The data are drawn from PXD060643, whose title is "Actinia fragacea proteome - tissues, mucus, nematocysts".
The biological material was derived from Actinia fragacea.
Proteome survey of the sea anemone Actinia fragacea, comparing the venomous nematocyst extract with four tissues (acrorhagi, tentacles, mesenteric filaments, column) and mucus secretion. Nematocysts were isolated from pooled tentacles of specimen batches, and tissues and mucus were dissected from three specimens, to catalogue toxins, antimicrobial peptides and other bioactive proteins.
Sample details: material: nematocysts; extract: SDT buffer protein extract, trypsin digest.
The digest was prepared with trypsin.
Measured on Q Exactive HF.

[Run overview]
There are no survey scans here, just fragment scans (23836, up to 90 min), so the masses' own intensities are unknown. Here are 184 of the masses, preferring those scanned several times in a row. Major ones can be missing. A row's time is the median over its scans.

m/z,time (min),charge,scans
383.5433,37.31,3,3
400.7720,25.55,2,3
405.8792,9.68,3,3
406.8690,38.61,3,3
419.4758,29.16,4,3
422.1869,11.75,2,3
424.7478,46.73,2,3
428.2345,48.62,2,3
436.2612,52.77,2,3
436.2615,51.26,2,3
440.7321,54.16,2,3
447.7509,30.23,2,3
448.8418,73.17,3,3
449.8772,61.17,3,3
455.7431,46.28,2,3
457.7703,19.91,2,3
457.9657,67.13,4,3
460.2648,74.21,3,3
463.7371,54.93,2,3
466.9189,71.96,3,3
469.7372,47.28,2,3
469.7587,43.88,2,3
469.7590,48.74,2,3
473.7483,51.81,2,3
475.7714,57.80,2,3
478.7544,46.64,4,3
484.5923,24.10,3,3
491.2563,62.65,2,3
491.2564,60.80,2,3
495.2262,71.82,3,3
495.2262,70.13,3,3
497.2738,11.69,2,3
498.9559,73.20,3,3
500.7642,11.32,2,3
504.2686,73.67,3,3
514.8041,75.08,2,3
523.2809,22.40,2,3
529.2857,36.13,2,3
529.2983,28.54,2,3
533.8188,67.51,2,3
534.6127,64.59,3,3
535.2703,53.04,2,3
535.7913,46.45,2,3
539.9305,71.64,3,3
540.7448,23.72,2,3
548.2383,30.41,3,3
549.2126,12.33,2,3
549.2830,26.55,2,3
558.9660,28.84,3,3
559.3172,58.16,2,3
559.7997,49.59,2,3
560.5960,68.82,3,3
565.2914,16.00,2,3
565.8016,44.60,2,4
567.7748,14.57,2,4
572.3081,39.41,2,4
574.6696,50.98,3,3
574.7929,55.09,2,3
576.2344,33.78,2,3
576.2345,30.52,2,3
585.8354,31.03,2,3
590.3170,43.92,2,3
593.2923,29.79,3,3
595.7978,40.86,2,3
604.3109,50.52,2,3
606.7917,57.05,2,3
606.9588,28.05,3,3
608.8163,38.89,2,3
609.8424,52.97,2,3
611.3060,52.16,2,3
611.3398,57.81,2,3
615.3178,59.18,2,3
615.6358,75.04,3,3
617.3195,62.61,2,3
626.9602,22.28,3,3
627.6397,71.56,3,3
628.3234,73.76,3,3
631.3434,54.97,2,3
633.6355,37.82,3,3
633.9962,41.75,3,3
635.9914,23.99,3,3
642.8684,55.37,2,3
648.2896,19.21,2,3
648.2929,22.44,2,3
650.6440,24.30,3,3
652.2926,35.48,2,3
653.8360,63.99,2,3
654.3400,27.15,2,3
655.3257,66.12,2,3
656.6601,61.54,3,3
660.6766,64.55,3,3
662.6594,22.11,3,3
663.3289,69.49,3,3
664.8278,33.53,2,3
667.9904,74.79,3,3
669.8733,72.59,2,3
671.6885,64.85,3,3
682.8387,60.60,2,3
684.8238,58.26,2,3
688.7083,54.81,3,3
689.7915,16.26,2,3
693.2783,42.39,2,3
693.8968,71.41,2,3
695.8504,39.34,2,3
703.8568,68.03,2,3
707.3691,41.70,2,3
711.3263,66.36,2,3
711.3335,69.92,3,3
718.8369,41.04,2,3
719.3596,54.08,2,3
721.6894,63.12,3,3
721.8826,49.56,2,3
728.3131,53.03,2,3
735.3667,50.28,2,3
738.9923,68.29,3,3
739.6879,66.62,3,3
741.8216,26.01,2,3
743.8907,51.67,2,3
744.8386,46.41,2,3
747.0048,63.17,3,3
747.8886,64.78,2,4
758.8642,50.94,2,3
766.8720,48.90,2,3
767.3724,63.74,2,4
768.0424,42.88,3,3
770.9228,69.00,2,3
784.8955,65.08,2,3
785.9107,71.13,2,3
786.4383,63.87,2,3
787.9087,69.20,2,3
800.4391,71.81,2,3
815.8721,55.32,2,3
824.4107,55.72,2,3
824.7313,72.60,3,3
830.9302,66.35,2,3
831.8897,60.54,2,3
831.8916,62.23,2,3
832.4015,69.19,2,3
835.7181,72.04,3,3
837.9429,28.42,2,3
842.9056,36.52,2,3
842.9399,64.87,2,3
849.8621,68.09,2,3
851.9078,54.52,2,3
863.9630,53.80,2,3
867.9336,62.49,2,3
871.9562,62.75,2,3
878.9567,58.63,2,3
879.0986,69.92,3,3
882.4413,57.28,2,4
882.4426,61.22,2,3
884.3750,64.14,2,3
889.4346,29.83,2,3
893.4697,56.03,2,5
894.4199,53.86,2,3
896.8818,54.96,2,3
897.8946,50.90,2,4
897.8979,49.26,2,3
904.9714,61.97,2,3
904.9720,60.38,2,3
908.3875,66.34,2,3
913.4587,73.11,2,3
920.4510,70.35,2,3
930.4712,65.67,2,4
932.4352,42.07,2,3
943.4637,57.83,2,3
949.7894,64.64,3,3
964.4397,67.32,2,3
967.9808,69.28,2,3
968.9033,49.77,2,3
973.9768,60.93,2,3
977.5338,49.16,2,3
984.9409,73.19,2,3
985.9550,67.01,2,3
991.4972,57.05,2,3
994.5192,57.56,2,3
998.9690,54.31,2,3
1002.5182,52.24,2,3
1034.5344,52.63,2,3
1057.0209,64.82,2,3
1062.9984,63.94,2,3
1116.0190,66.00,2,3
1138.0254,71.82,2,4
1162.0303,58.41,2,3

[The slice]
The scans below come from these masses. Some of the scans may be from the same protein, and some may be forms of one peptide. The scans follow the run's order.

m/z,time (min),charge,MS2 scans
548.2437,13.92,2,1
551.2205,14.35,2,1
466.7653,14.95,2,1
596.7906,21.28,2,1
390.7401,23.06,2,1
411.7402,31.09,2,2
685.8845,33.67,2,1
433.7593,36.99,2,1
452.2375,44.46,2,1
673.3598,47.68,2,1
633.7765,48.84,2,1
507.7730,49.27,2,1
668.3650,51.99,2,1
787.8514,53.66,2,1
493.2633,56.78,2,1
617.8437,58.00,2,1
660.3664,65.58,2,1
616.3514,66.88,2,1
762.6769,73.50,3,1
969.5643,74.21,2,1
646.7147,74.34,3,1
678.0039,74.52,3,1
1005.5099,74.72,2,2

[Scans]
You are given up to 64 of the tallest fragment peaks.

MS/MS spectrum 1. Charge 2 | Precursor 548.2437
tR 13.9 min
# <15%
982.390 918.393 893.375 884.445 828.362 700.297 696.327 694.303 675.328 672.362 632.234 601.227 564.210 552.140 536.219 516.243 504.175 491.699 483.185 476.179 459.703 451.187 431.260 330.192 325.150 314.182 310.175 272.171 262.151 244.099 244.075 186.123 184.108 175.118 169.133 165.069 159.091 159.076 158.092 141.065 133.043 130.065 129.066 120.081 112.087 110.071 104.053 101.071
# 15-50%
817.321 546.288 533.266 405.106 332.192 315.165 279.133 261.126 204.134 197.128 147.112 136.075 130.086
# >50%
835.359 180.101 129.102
Peak identities:
mz,ion
101.071,Imm-Q
104.053,Imm-M
129.102,y1-H2O
130.086,y1-NH3
133.043,Imm-C(cam)
147.112,y1
186.123,y2-H2O
197.128,b2-CH4SO
204.134,y2
261.126,b2
314.182,y3-H2O
315.165,y3-NH3
332.192,y3
405.106,C(cam)ED internal
431.260,y4
459.703,y8-CH4SO++
483.185,y8-NH3++
491.699,y8++
504.175,C(cam)EDV internal
516.243,precursor-CH4SO++
546.288,y5
552.140,M(ox)C(cam)ED internal
601.227,b5-CH4SO
675.328,y6
700.297,b6-CH4SO
835.359,y7
918.393,y8-CH4SO
982.390,y8
Plausible peptides:
  LM(ox)C(cam)EDVQGK, probability 99%
Protein: Small ribosomal subunit protein eS1 (LOC116287354, A0A6P8H362, Actinia tenebrosa)

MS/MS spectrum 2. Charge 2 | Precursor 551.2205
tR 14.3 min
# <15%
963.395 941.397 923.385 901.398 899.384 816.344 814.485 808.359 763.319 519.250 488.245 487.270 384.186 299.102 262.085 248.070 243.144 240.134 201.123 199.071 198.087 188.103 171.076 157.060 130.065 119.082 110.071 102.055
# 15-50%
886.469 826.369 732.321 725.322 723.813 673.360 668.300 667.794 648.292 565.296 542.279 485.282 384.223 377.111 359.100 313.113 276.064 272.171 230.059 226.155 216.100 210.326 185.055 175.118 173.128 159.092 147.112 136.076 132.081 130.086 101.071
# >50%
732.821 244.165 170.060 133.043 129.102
Peak identities:
mz,ion
129.102,y1-H2O
130.086,y1-NH3
133.043,a1
136.076,Imm-Y
147.112,y1
226.155,y2-H2O
244.165,y2
248.070,a2
276.064,b2
359.100,b3-H2O
377.111,b3
384.223,y4-H2O
565.296,y5
725.322,y6
808.359,y7-H2O
826.369,y7
923.385,y8-H2O
941.397,y8
Plausible peptides:
  C(cam)DTC(cam)YGTPK, probability 99%
Protein: Deleted in malignant brain tumors 1 protein-like (LOC116299620, A0A6P8IDD0, Actinia tenebrosa)

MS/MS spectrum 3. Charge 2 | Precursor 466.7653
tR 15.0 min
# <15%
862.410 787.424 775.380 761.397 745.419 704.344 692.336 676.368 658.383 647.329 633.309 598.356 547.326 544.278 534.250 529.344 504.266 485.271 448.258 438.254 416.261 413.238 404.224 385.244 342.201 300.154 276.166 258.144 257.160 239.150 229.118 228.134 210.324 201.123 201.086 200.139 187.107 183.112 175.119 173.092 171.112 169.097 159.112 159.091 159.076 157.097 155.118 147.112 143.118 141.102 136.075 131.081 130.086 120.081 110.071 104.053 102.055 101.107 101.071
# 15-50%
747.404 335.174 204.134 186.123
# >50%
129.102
Peak identities:
mz,ion
101.107,Imm-K
102.055,Imm-E
104.053,Imm-M
129.102,y1-H2O
130.086,y1-NH3
147.112,y1
169.097,b2-NH3
186.123,b2
187.107,y2-NH3
204.134,y2
239.150,b3-H2O
257.160,b3
300.154,AEV internal
335.174,y3
342.201,EVL internal
413.238,AEVL internal
438.254,y8++
448.258,y4
485.271,b5
547.326,y5
598.356,b6
676.368,y6
747.404,y7
Plausible peptides:
  GKAEVLMGK, probability 99%
Protein: 60S acidic ribosomal protein P0 (LOC116299765, A0A6P8IEL0, Actinia tenebrosa)
Probable co-eluting peptide: ASAAEDELK/2 at m/z 467.23, with b2 159.076, y4 504.266, y5 633.309, y6 704.344, y7 775.380, y8 862.410

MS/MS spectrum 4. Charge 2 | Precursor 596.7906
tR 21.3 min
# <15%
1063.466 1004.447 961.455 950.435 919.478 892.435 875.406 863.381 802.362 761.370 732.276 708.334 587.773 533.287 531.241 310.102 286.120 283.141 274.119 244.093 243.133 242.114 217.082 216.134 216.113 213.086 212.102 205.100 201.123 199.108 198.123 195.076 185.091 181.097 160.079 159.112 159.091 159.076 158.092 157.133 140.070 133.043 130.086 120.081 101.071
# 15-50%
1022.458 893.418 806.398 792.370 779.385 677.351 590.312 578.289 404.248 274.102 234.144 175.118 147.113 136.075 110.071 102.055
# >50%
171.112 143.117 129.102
Peak identities:
mz,ion
102.055,Imm-E
129.102,y1-H2O
130.086,y1-NH3
143.117,a2
147.113,y1
171.112,b2
201.123,IS internal
216.134,y2-H2O
217.082,TD internal
234.144,y2
243.133,LE internal
244.093,GEG internal
274.102,SGE internal
404.248,y4
533.287,y5
590.312,y6
792.370,y8
875.406,y9-H2O
893.418,y9
1004.447,y10-H2O
1022.458,y10
Plausible peptides:
  GLETDSGEGISK, probability 99%
Protein: Eukaryotic translation initiation factor 3 subunit B (LOC116293020, A0A6P8HUI6, Actinia tenebrosa)

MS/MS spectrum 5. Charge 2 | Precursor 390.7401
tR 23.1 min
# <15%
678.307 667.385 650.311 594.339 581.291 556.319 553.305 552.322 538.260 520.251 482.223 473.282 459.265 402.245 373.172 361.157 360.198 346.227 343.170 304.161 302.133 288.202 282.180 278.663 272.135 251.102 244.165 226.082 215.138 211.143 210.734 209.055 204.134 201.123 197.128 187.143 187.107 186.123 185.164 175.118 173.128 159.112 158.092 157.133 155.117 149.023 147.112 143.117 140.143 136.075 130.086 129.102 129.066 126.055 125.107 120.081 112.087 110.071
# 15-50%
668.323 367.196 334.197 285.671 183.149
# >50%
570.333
Peak identities:
mz,ion
112.087,Imm-R-NH3
158.092,y1-NH3
175.118,y1
183.149,a2
211.143,b2
282.180,b3
285.671,y6++
334.197,y7++
402.245,y4
553.305,y6-NH3
570.333,y6
667.385,y7
Plausible peptides:
  LPAPGIGR, probability 50%
Protein: Next to BRCA1 gene 1 protein-like (LOC116299795, A0A6P8I8H7, Actinia tenebrosa), if the peptide is right

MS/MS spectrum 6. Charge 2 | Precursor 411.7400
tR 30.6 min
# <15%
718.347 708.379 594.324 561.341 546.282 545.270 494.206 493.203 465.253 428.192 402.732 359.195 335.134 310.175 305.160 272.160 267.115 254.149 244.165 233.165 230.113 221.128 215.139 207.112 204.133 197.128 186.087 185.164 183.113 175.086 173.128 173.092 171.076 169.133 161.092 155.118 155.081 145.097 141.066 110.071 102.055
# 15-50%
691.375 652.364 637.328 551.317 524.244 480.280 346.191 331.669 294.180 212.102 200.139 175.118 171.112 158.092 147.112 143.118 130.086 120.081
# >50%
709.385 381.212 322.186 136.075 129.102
Peak identities:
mz,ion
120.081,Imm-F
129.102,y1-H2O
130.086,y1-NH3
143.118,a2
145.097,TA-CO internal
147.112,y1
155.081,TA-H2O internal
171.112,b2
173.092,TA internal
212.102,GTA-H2O internal
230.113,GTA internal
244.165,a3
254.149,b3-H2O
272.160,b3
294.180,y2
346.191,y7-H2O++
381.212,y3
402.732,precursor-H2O++
480.280,y4
551.317,y5
652.364,y6
691.375,y7-H2O
709.385,y7
Plausible peptides:
  LGTAVSFK, probability 99%
Protein: Deleted in malignant brain tumors 1 protein-like (LOC116299620, A0A6P8IDD0, Actinia tenebrosa)

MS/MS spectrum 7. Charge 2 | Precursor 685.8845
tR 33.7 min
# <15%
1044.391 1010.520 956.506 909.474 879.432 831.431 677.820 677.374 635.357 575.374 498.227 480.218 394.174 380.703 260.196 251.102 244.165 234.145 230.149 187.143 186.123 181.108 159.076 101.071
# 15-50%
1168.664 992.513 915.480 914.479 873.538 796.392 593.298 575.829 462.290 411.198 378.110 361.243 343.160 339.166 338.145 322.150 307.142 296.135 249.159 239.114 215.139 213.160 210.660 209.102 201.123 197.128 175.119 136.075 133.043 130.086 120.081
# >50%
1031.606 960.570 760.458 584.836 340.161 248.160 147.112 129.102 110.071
Peak identities:
mz,ion
101.071,Imm-Q
110.071,Imm-H
129.102,y1-H2O
130.086,y1-NH3
147.112,y1
159.076,AS internal
181.108,HA-CO internal
187.143,LT-CO internal
197.128,LT-H2O internal
201.123,SL internal
209.102,HA internal
215.139,LT internal
230.149,y2-H2O
239.114,TH internal
248.160,y2
296.135,HAS internal
322.150,b3-H2O
340.161,b3
361.243,y3
411.198,b4
462.290,y4
480.218,b5-H2O
498.227,b5
575.374,y5
575.829,y11-H2O++
584.836,y11++
593.298,b6-H2O
635.357,y12++
677.374,precursor-NH3++
760.458,y7
796.392,b8
873.538,y8
909.474,b9
960.570,y9
992.513,b10-H2O
1010.520,b10
1031.606,y10
1168.664,y11
Plausible peptides:
  TTHASLGQLTLTK, probability 99%
Protein: Carbonic anhydrase (LOC116293598, A0A6P8HPC0, Actinia tenebrosa)

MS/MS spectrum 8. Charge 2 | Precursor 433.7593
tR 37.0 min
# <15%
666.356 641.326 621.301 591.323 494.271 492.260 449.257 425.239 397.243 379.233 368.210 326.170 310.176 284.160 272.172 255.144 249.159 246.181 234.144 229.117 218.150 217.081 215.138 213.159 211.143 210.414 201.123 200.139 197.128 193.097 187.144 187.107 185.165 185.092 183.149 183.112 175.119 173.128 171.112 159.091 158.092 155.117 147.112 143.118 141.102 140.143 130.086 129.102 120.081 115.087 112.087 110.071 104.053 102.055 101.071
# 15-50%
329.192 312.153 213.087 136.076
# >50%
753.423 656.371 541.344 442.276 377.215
Peak identities:
mz,ion
112.087,Imm-R-NH3
143.118,IG-CO internal
158.092,y1-NH3
171.112,IG internal
175.119,y1
183.149,a2
185.092,PD-CO internal
185.165,VI-CO internal
211.143,b2
213.087,PD internal
213.159,VI internal
255.144,y2-NH3
272.172,y2
312.153,PDV internal
326.170,b3
329.192,y3
368.210,y7-H2O++
377.215,y7++
397.243,a4
425.239,b4
442.276,y4
541.344,y5
656.371,y6
753.423,y7
Plausible peptides:
  IPDVIGPR, probability 90%
  LPDVIGPR, probability 10%
The I/L forms fit the peaks equally well.
Protein: Uncharacterized protein LOC116306027 (LOC116306027, A0A6P8J2N0, Actinia tenebrosa)

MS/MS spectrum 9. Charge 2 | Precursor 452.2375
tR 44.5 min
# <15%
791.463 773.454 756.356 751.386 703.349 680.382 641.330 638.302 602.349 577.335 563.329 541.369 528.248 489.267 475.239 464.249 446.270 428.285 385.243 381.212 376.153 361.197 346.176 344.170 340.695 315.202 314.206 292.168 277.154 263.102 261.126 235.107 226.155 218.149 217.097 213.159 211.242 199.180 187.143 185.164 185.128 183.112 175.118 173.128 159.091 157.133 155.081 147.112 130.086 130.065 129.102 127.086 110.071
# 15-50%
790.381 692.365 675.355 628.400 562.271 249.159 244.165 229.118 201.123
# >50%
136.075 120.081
Peak identities:
mz,ion
159.091,Imm-W
175.118,y1
201.123,a2
229.118,b2
314.206,a3
344.170,y2-NH3
361.197,y2
475.239,y3
562.271,y4
675.355,y5
790.381,y6
Plausible peptides:
  IDISNWR, probability 99%
Protein: Arginine kinase-like (LOC116308988, A0A6P8J6I9, Actinia tenebrosa)

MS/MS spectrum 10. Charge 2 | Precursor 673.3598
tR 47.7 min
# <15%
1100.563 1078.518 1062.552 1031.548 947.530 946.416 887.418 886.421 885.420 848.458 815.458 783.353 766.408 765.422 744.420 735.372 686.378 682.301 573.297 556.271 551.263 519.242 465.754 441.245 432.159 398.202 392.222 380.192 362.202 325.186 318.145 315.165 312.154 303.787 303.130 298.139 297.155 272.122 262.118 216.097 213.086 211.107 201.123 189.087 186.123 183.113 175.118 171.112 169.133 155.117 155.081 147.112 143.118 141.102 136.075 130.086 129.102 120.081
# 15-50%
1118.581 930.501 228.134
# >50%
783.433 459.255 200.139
Peak identities:
mz,ion
120.081,Imm-F
129.102,y1-H2O
130.086,y1-NH3
147.112,y1
155.081,PG internal
183.113,IS-H2O internal
189.087,ST internal
200.139,a2
201.123,IS internal
211.107,b2-NH3
216.097,GGT internal
228.134,b2
297.155,b3-H2O
298.139,b3-NH3
315.165,b3
325.186,PLN internal
362.202,y4
392.222,y8++
398.202,b4-H2O
441.245,y5-H2O
459.255,y5
465.754,y9++
556.271,y6-NH3
573.297,y6
686.378,y7
765.422,y8-H2O
766.408,y8-NH3
783.433,y8
930.501,y9
1031.548,y10
1100.563,y11-H2O
1118.581,y11
Plausible peptides:
  NISTFPLNPGGTK, probability 99%
Protein: Arginine kinase-like (LOC116308988, A0A6P8J6I9, Actinia tenebrosa)

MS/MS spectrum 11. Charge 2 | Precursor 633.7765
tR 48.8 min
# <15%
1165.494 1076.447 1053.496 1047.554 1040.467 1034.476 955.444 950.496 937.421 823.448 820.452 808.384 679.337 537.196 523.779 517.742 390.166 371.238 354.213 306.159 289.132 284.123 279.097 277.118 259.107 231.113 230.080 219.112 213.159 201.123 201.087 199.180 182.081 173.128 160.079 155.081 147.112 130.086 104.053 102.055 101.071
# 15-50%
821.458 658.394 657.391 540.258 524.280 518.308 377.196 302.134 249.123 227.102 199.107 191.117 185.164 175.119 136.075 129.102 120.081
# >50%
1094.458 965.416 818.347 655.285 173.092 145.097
Peak identities:
mz,ion
102.055,Imm-E
104.053,Imm-M
120.081,Imm-F
136.075,Imm-Y
145.097,a2
155.081,b2-H2O
173.092,b2
175.119,y1
201.087,AE internal
249.123,EF-CO internal
259.107,EF-H2O internal
277.118,EF internal
279.097,YD internal
284.123,b3-H2O
289.132,y2-NH3
302.134,b3
306.159,y2
377.196,y3
540.258,y4
655.285,y5
818.347,y6
965.416,y7
1076.447,y8-H2O
1094.458,y8
1165.494,y9
Plausible peptides:
  TAEFYDYAMR, probability 99%
Protein: Uncharacterized protein LOC116306027 (LOC116306027, A0A6P8J2N0, Actinia tenebrosa)

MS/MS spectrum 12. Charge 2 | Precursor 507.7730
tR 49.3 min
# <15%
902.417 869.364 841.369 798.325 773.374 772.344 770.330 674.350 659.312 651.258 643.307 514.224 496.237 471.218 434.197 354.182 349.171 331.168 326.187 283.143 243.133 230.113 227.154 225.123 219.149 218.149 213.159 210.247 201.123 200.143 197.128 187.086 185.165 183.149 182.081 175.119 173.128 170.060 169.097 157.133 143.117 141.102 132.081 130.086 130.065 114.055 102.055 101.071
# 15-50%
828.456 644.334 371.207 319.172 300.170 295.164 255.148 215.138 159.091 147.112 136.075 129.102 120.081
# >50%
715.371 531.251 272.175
Peak identities:
mz,ion
159.091,Imm-W
175.119,y1
272.175,a2
300.170,b2
319.172,y3
371.207,b3
434.197,y4
514.224,y5-NH3
531.251,y5
644.334,y6
715.371,y7
828.456,y8
Plausible peptides:
  WLAIPDSGR, probability 99%
Protein: Enoyl-CoA delta isomerase 1, mitochondrial (LOC116291457, A0A6P8HPA0, Actinia tenebrosa)
Probable co-eluting peptide: EIEFFSDK/2 at m/z 507.74, with y1 147.112, b2 243.133, y3 349.171, y4 496.237, y5 643.307, y6 772.344

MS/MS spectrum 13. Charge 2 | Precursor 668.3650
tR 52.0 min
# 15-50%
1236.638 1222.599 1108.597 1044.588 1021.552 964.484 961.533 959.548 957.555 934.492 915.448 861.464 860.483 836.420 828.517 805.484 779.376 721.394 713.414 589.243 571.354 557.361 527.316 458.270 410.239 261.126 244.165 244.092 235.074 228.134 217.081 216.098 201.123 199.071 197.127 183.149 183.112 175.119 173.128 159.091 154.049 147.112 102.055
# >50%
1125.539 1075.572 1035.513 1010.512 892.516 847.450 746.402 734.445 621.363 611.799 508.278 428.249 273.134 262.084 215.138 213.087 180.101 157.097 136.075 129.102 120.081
Peak identities:
mz,ion
102.055,Imm-E
129.102,a2
147.112,y1
157.097,b2
216.098,GAS internal
228.134,b3
508.278,y4
557.361,y5-CH4SO
621.363,y5
734.445,y6
805.484,y7
828.517,y8-CH4SO
892.516,y8
957.555,y9-CH4SO
1021.552,y9
1044.588,y10-CH4SO
1108.597,y10
1236.638,y12
Plausible peptides:
  VGASESALLTM(ox)LK, probability 99%
Protein: 60S acidic ribosomal protein P0 (LOC116299765, A0A6P8IEL0, Actinia tenebrosa)

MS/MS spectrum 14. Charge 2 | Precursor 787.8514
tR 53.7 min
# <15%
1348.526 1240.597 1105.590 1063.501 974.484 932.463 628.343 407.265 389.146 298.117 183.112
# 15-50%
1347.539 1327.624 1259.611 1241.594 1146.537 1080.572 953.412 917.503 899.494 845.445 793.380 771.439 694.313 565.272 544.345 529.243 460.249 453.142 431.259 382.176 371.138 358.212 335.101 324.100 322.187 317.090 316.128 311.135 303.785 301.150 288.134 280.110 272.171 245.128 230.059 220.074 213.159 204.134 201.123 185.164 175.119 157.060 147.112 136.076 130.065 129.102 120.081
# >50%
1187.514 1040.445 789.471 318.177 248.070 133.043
Peak identities:
mz,ion
120.081,Imm-F
129.102,y1-H2O
133.043,a1
136.076,Imm-Y
147.112,y1
204.134,y2
220.074,a2
230.059,b2-H2O
248.070,b2
301.150,y3-NH3
317.090,b3-H2O
318.177,y3
335.101,b3
358.212,PFL internal
431.259,y4
453.142,C(cam)YE internal
544.345,y5
771.439,y7-NH3
899.494,y8-H2O
917.503,y8
1080.572,y9
1240.597,y10
1241.594,y10 M+1
1327.624,y11
Plausible peptides:
  C(cam)SSC(cam)YEPFLLNGK, probability 99%
Protein: Deleted in malignant brain tumors 1 protein-like (LOC116299620, A0A6P8IDD0, Actinia tenebrosa)

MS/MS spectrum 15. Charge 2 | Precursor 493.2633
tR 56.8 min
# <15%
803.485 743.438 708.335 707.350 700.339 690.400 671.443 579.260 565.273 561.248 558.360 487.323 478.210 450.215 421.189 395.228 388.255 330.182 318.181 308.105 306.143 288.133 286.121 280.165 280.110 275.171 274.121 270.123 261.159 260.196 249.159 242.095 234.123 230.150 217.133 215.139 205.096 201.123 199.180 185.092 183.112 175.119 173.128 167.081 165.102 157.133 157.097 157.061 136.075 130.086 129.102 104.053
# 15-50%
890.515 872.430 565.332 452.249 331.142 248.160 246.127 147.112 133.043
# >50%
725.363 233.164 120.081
Peak identities:
mz,ion
120.081,Imm-F
129.102,y1-H2O
130.086,y1-NH3
133.043,Imm-C(cam)
147.112,y1
205.096,GF internal
230.150,y2-H2O
233.164,a2
246.127,C(cam)I-CO internal
248.160,y2
261.159,b2
274.121,C(cam)I internal
280.110,FC(cam)-CO internal
288.133,GFT-H2O internal
306.143,GFT internal
308.105,FC(cam) internal
318.181,IGF internal
331.142,C(cam)IG internal
395.228,y3
421.189,b3
452.249,y4
478.210,FC(cam)IG internal
565.332,y5
707.350,y6-H2O
708.335,y6-NH3
725.363,y6
872.430,y7
Plausible peptides:
  LFC(cam)IGFTK, probability 99%
Protein: Small ribosomal subunit protein eS1 (LOC116287354, A0A6P8H362, Actinia tenebrosa)

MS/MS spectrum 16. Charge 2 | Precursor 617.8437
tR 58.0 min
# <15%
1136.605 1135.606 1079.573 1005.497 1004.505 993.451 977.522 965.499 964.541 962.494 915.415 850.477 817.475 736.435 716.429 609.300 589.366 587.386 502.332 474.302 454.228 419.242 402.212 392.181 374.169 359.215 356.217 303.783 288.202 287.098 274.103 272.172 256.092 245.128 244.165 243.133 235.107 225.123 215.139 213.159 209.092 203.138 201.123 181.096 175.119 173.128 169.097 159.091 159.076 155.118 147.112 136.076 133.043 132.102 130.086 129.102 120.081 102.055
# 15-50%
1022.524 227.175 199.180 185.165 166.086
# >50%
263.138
Peak identities:
mz,ion
120.081,Imm-F
175.119,y1
185.165,a2
213.159,b2
287.098,GDN internal
288.202,y2
502.332,y4
589.366,y5
736.435,y6
850.477,y7
965.499,y8
1004.505,y9-H2O
1005.497,y9-NH3
1022.524,y9
1135.606,y10
1136.605,y10 M+1
Plausible peptides:
  VLGDNFSTIIR, probability 99%
Protein: Phosphatidylinositol-3-phosphatase SAC1 (LOC116296416, A0A6P8HY43, Actinia tenebrosa)

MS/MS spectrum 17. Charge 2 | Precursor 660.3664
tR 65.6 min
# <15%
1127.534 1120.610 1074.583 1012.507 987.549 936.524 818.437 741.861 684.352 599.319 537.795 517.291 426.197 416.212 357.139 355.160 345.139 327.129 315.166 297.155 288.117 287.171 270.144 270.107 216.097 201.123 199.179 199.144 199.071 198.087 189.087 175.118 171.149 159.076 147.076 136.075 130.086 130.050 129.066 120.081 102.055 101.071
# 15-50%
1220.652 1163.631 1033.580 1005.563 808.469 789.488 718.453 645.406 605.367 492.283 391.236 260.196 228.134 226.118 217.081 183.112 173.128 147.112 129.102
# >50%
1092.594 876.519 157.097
Against scan 13, the neutral mass is about 16.00 Da lighter. Recurring here: that scan's b2, b3 and y1. Moved by the same mass: scan 13's y4 to 492.283, y5 to 605.367, y6 to 718.453, y7 to 789.488, y8 to 876.519.
Peak identities:
mz,ion
101.071,GA-CO internal
102.055,Imm-E
129.066,GA internal
129.102,a2
130.086,y1-NH3
147.112,y1
157.097,b2
159.076,AS internal
189.087,SE-CO internal
198.087,GAS-H2O internal
199.071,SE-H2O internal
216.097,GAS internal
217.081,SE internal
228.134,b3
260.196,y2
270.107,ASE-H2O internal
287.171,a4
288.117,ASE internal
297.155,b4-H2O
315.166,b4
345.139,GASE internal
391.236,y3
426.197,b5-H2O
492.283,y4
537.795,y10-H2O++
605.367,y5
718.453,y6
789.488,y7
876.519,y8
987.549,y9-H2O
1005.563,y9
1074.583,y10-H2O
1092.594,y10
1163.631,y11
1220.652,y12
Plausible peptides:
  VGASESALLTMLK, probability 99%
Protein: 60S acidic ribosomal protein P0 (LOC116299765, A0A6P8IEL0, Actinia tenebrosa)

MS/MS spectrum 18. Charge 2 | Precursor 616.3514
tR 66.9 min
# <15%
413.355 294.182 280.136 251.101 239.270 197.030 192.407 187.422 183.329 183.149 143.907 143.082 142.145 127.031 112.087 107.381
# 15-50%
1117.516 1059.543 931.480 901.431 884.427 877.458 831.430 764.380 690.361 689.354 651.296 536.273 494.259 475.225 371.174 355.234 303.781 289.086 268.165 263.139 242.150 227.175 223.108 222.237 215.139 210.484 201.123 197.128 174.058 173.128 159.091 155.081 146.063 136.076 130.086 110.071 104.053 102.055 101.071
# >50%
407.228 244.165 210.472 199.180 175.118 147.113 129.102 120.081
Peak identities:
mz,ion
101.071,Imm-Q
102.055,Imm-E
129.102,y1-H2O
130.086,y1-NH3
136.076,Imm-Y
147.113,y1
199.180,a2
227.175,b2
244.165,y2
355.234,b3
407.228,y3
494.259,y8-H2O++
536.273,y4
651.296,y5
764.380,y6
877.458,y7
Plausible peptides:
  LIQLLDEYPK, probability 99%
Protein: 60S acidic ribosomal protein P0 (LOC116299765, A0A6P8IEL0, Actinia tenebrosa)

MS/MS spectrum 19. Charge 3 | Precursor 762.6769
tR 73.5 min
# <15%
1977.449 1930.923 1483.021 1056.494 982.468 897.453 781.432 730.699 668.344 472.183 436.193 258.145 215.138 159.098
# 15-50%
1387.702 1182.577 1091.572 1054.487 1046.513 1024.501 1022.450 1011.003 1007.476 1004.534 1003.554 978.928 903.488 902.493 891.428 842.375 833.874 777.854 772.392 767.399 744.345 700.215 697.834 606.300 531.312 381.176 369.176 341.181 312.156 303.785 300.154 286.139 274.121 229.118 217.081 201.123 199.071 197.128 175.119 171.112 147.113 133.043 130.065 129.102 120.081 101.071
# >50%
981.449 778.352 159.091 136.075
Peak identities:
mz,ion
133.043,Imm-C(cam)
136.075,Imm-Y
175.119,y1
199.071,b2-H2O
217.081,b2
286.139,IGD internal
312.156,b3-H2O
341.181,PDK internal
436.193,y3
472.183,b4-H2O
606.300,y5
697.834,y12++
777.854,y13++
778.352,y7
833.874,y14-NH3++
842.375,y14++
891.428,y8
978.928,y16++
1054.487,y9
1182.577,y10
Plausible peptides:
  ESIC(cam)LEC(cam)PDKYIGDGITC(cam)R, probability 99%
Protein: Deleted in malignant brain tumors 1 protein-like (LOC116299620, A0A6P8IDD0, Actinia tenebrosa)

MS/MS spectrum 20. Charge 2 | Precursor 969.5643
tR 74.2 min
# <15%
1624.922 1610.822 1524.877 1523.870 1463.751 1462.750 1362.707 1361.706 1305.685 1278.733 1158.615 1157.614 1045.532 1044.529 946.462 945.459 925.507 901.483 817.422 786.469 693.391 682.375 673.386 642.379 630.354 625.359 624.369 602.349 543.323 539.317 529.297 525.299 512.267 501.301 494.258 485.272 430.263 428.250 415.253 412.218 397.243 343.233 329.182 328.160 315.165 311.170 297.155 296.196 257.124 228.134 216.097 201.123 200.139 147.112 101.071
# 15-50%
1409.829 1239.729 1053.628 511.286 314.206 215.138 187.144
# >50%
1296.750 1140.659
Peak identities:
mz,ion
147.112,y1
187.144,a2
200.139,NI-CO internal
201.123,VT internal
215.138,b2
216.097,TN internal
228.134,NI internal
296.196,b3-H2O
297.155,VTN-H2O internal
311.170,TNI-H2O internal
314.206,b3
315.165,VTN internal
329.182,TNI internal
343.233,y3
397.243,b4-H2O
415.253,b4
428.250,IVTN internal
430.263,y4
501.301,y5
511.286,b5-H2O
512.267,b5-NH3
529.297,b5
602.349,y6
624.369,b6-H2O
625.359,b6-NH3
642.379,b6
673.386,y7
682.375,b7-NH3
786.469,y8
1053.628,y11
1140.659,y12
1239.729,y13
1278.733,y14-H2O
1296.750,y14
1409.829,y15
1523.870,y16
1524.877,y16 M+1
1624.922,y17
Plausible peptides:
  TIVTNIGVSPAVLATASPVK, probability 99%
Protein: Uncharacterized protein LOC116290232 (LOC116290232, A0A6P8H9G2, Actinia tenebrosa)
Probable co-eluting peptide: AGQAFTGFIVEADSPGITR/2 at m/z 968.99, with b3 257.124, b4 328.160, y5 543.323, y6 630.354, y9 945.459, y10 1044.529, y11 1157.614, y13 1361.706, y14 1462.750

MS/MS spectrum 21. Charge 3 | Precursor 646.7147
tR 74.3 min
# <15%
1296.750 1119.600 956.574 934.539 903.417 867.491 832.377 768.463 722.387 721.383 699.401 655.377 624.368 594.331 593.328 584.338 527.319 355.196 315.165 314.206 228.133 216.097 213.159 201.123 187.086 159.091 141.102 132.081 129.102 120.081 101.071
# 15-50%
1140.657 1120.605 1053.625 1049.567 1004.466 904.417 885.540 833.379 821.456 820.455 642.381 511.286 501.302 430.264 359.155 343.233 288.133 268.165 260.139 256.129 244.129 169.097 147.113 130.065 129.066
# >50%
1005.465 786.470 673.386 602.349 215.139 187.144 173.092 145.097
The same neutral mass as scan 20, in a different charge state and at about the same time. Recurring here: that scan's y4, y5, y6, y7, y8, y11, y12 and y14.
Peak identities:
mz,ion
129.102,y1-H2O
141.102,PA-CO internal
145.097,AT-CO internal
147.113,y1
169.097,PA internal
173.092,AT internal
187.144,a2
201.123,VT internal
213.159,IV internal
215.139,b2
216.097,TN internal
228.133,NI internal
244.129,GVS internal
256.129,SPA internal
268.165,PAV internal
314.206,b3
315.165,VTN internal
343.233,y3
355.196,VSPA internal
430.264,y4
501.302,y5
511.286,b5-H2O
527.319,y11++
584.338,y6-H2O
602.349,y6
624.368,b6-H2O
642.381,b6
655.377,y7-H2O
673.386,y7
699.401,b7
768.463,y8-H2O
786.470,y8
867.491,b9-H2O
885.540,y9
956.574,y10
1053.625,y11
1140.657,y12
1296.750,y14
Plausible peptides:
  TIVTNIGVSPAVLATASPVK, probability 99%
Protein: Uncharacterized protein LOC116290232 (LOC116290232, A0A6P8H9G2, Actinia tenebrosa)

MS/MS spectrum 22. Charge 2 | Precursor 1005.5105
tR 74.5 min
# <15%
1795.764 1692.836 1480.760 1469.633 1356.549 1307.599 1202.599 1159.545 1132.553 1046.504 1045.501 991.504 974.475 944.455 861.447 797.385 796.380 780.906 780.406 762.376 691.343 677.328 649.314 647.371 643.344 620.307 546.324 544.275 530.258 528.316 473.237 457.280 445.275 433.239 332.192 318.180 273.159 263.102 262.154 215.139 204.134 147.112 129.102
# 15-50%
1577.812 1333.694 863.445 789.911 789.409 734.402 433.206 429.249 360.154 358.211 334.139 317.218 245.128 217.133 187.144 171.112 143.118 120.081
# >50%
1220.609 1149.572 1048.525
Peak identities:
mz,ion
120.081,Imm-F
129.102,y1-H2O
143.118,a2
147.112,y1
171.112,b2
217.133,PF-CO internal
245.128,PF internal
263.102,FD internal
317.218,y3
318.180,b3
334.139,AFD internal
358.211,PFL internal
360.154,FDP internal
429.249,PFLA internal
433.206,b4
445.275,y4
473.237,DPFL internal
528.316,y5-H2O
530.258,b5
546.324,y5
647.371,y6
677.328,b6
734.402,y7
780.406,y15-H2O++
780.906,y15-H2O++ M+1
789.409,y15++
789.911,y15++ M+1
861.447,b8
863.445,y8
974.475,y9-NH3
991.504,y9
1048.525,y10
1132.553,y11-NH3
1149.572,y11
1202.599,y12-H2O
1220.609,y12
1333.694,y13
1480.760,y14
1577.812,y15
1692.836,y16
Plausible peptides:
  VAFDPFLATGQESTTQGLK, probability 99%
Protein: Uncharacterized protein LOC116290232 (LOC116290232, A0A6P8H9G2, Actinia tenebrosa)

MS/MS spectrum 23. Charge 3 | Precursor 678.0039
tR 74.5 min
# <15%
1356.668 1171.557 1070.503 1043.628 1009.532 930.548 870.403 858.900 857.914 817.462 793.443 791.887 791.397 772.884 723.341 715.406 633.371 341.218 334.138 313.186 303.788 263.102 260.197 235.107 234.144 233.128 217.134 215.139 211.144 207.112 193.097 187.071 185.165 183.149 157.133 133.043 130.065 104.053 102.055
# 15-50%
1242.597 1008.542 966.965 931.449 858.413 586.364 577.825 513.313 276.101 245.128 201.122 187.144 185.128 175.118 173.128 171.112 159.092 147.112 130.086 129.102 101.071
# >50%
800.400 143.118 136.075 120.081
Against scan 22, this peptide measures about 21.98 Da heavier. The peaks in common include that scan's b2 and y1. Shifted by that mass, divided by the ion's charge: scan 22's y10 to 1070.503, y11 to 1171.557, y12 to 1242.597, y15++ to 800.400.
Peak identities:
mz,ion
101.071,Imm-Q
120.081,Imm-F
129.102,y1-H2O
130.086,y1-NH3
143.118,a2
147.112,y1
171.112,b2
260.197,y2
334.138,AFD internal
791.397,y15-H2O++
791.887,y15-NH3++
800.400,y15++
857.914,y16++
931.449,y17++
966.965,y18++
1070.503,y10
1171.557,y11
1242.597,y12
Plausible peptides:
  VAFDPFLATGQESTTQGLK with a sodium ion in place of a proton (+21.982 Da); the site is not settled, probability 90%
Protein: Uncharacterized protein LOC116290232 (LOC116290232, A0A6P8H9G2, Actinia tenebrosa)

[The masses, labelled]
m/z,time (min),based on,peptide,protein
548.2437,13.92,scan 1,LM(ox)C(cam)EDVQGK,Small ribosomal subunit protein eS1 (A0A6P8H362)
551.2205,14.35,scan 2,C(cam)DTC(cam)YGTPK,Deleted in malignant brain tumors 1 protein-like (A0A6P8IDD0)
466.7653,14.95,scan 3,GKAEVLMGK,60S acidic ribosomal protein P0 (A0A6P8IEL0)
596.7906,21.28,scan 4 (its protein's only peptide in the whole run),GLETDSGEGISK,Eukaryotic translation initiation factor 3 subunit B (A0A6P8HUI6) (rests on one peptide)
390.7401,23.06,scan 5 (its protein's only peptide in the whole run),LPAPGIGR (only a guess),"Next to BRCA1 gene 1 protein-like (A0A6P8I8H7), if the peptide is right (rests on one peptide)"
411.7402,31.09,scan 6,LGTAVSFK,Deleted in malignant brain tumors 1 protein-like (A0A6P8IDD0)
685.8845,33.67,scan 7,TTHASLGQLTLTK,Carbonic anhydrase (A0A6P8HPC0)
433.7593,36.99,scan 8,IPDVIGPR,Uncharacterized protein LOC116306027 (A0A6P8J2N0)
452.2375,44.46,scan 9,IDISNWR,Arginine kinase-like (A0A6P8J6I9)
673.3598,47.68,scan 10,NISTFPLNPGGTK,Arginine kinase-like (A0A6P8J6I9)
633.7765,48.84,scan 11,TAEFYDYAMR,Uncharacterized protein LOC116306027 (A0A6P8J2N0)
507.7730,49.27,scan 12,WLAIPDSGR,"Enoyl-CoA delta isomerase 1, mitochondrial (A0A6P8HPA0)"
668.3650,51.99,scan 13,VGASESALLTM(ox)LK,60S acidic ribosomal protein P0 (A0A6P8IEL0)
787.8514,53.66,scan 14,C(cam)SSC(cam)YEPFLLNGK,Deleted in malignant brain tumors 1 protein-like (A0A6P8IDD0)
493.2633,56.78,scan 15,LFC(cam)IGFTK,Small ribosomal subunit protein eS1 (A0A6P8H362)
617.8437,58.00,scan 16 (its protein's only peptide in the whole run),VLGDNFSTIIR,Phosphatidylinositol-3-phosphatase SAC1 (A0A6P8HY43) (rests on one peptide)
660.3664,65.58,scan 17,VGASESALLTMLK,60S acidic ribosomal protein P0 (A0A6P8IEL0)
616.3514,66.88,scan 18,LIQLLDEYPK,60S acidic ribosomal protein P0 (A0A6P8IEL0)
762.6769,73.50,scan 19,ESIC(cam)LEC(cam)PDKYIGDGITC(cam)R,Deleted in malignant brain tumors 1 protein-like (A0A6P8IDD0)
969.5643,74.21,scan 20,TIVTNIGVSPAVLATASPVK,Uncharacterized protein LOC116290232 (A0A6P8H9G2)
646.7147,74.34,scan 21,TIVTNIGVSPAVLATASPVK,Uncharacterized protein LOC116290232 (A0A6P8H9G2)
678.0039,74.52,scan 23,"VAFDPFLATGQESTTQGLK and a sodium ion in place of a proton (+21.982 Da), position not fixed by the fragments",Uncharacterized protein LOC116290232 (A0A6P8H9G2)
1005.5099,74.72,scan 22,VAFDPFLATGQESTTQGLK,Uncharacterized protein LOC116290232 (A0A6P8H9G2)

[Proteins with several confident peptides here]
- Scans 1 and 15: 2 peptides of Small ribosomal subunit protein eS1 (LOC116287354, A0A6P8H362, Actinia tenebrosa). These scans cover residues 85-93 and 136-143 of its 261 residues.
- Scans 2, 6, 14 and 19: 4 peptides of Deleted in malignant brain tumors 1 protein-like (LOC116299620, A0A6P8IDD0, Actinia tenebrosa). These scans cover residues 100-112, 830-838, 1138-1145 and 1471-1489 of its 1963 residues.
- Scans 3, 13, 17 and 18: 3 peptides of 60S acidic ribosomal protein P0 (LOC116299765, A0A6P8IEL0, Actinia tenebrosa). These scans cover residues 17-26, 49-57 and 167-179 of its 317 residues.
- Scans 8 and 11: 2 peptides of Uncharacterized protein LOC116306027 (LOC116306027, A0A6P8J2N0, Actinia tenebrosa). These scans cover residues 198-205 and 337-346 of its 392 residues.
- Scans 9 and 10: 2 peptides of Arginine kinase-like (LOC116308988, A0A6P8J6I9, Actinia tenebrosa). These scans cover residues 145-157 and 347-353 of its 425 residues.
- Scans 20, 21, 22 and 23: 2 peptides of Uncharacterized protein LOC116290232 (LOC116290232, A0A6P8H9G2, Actinia tenebrosa). These scans cover residues 31-50 and 118-136 of its 236 residues.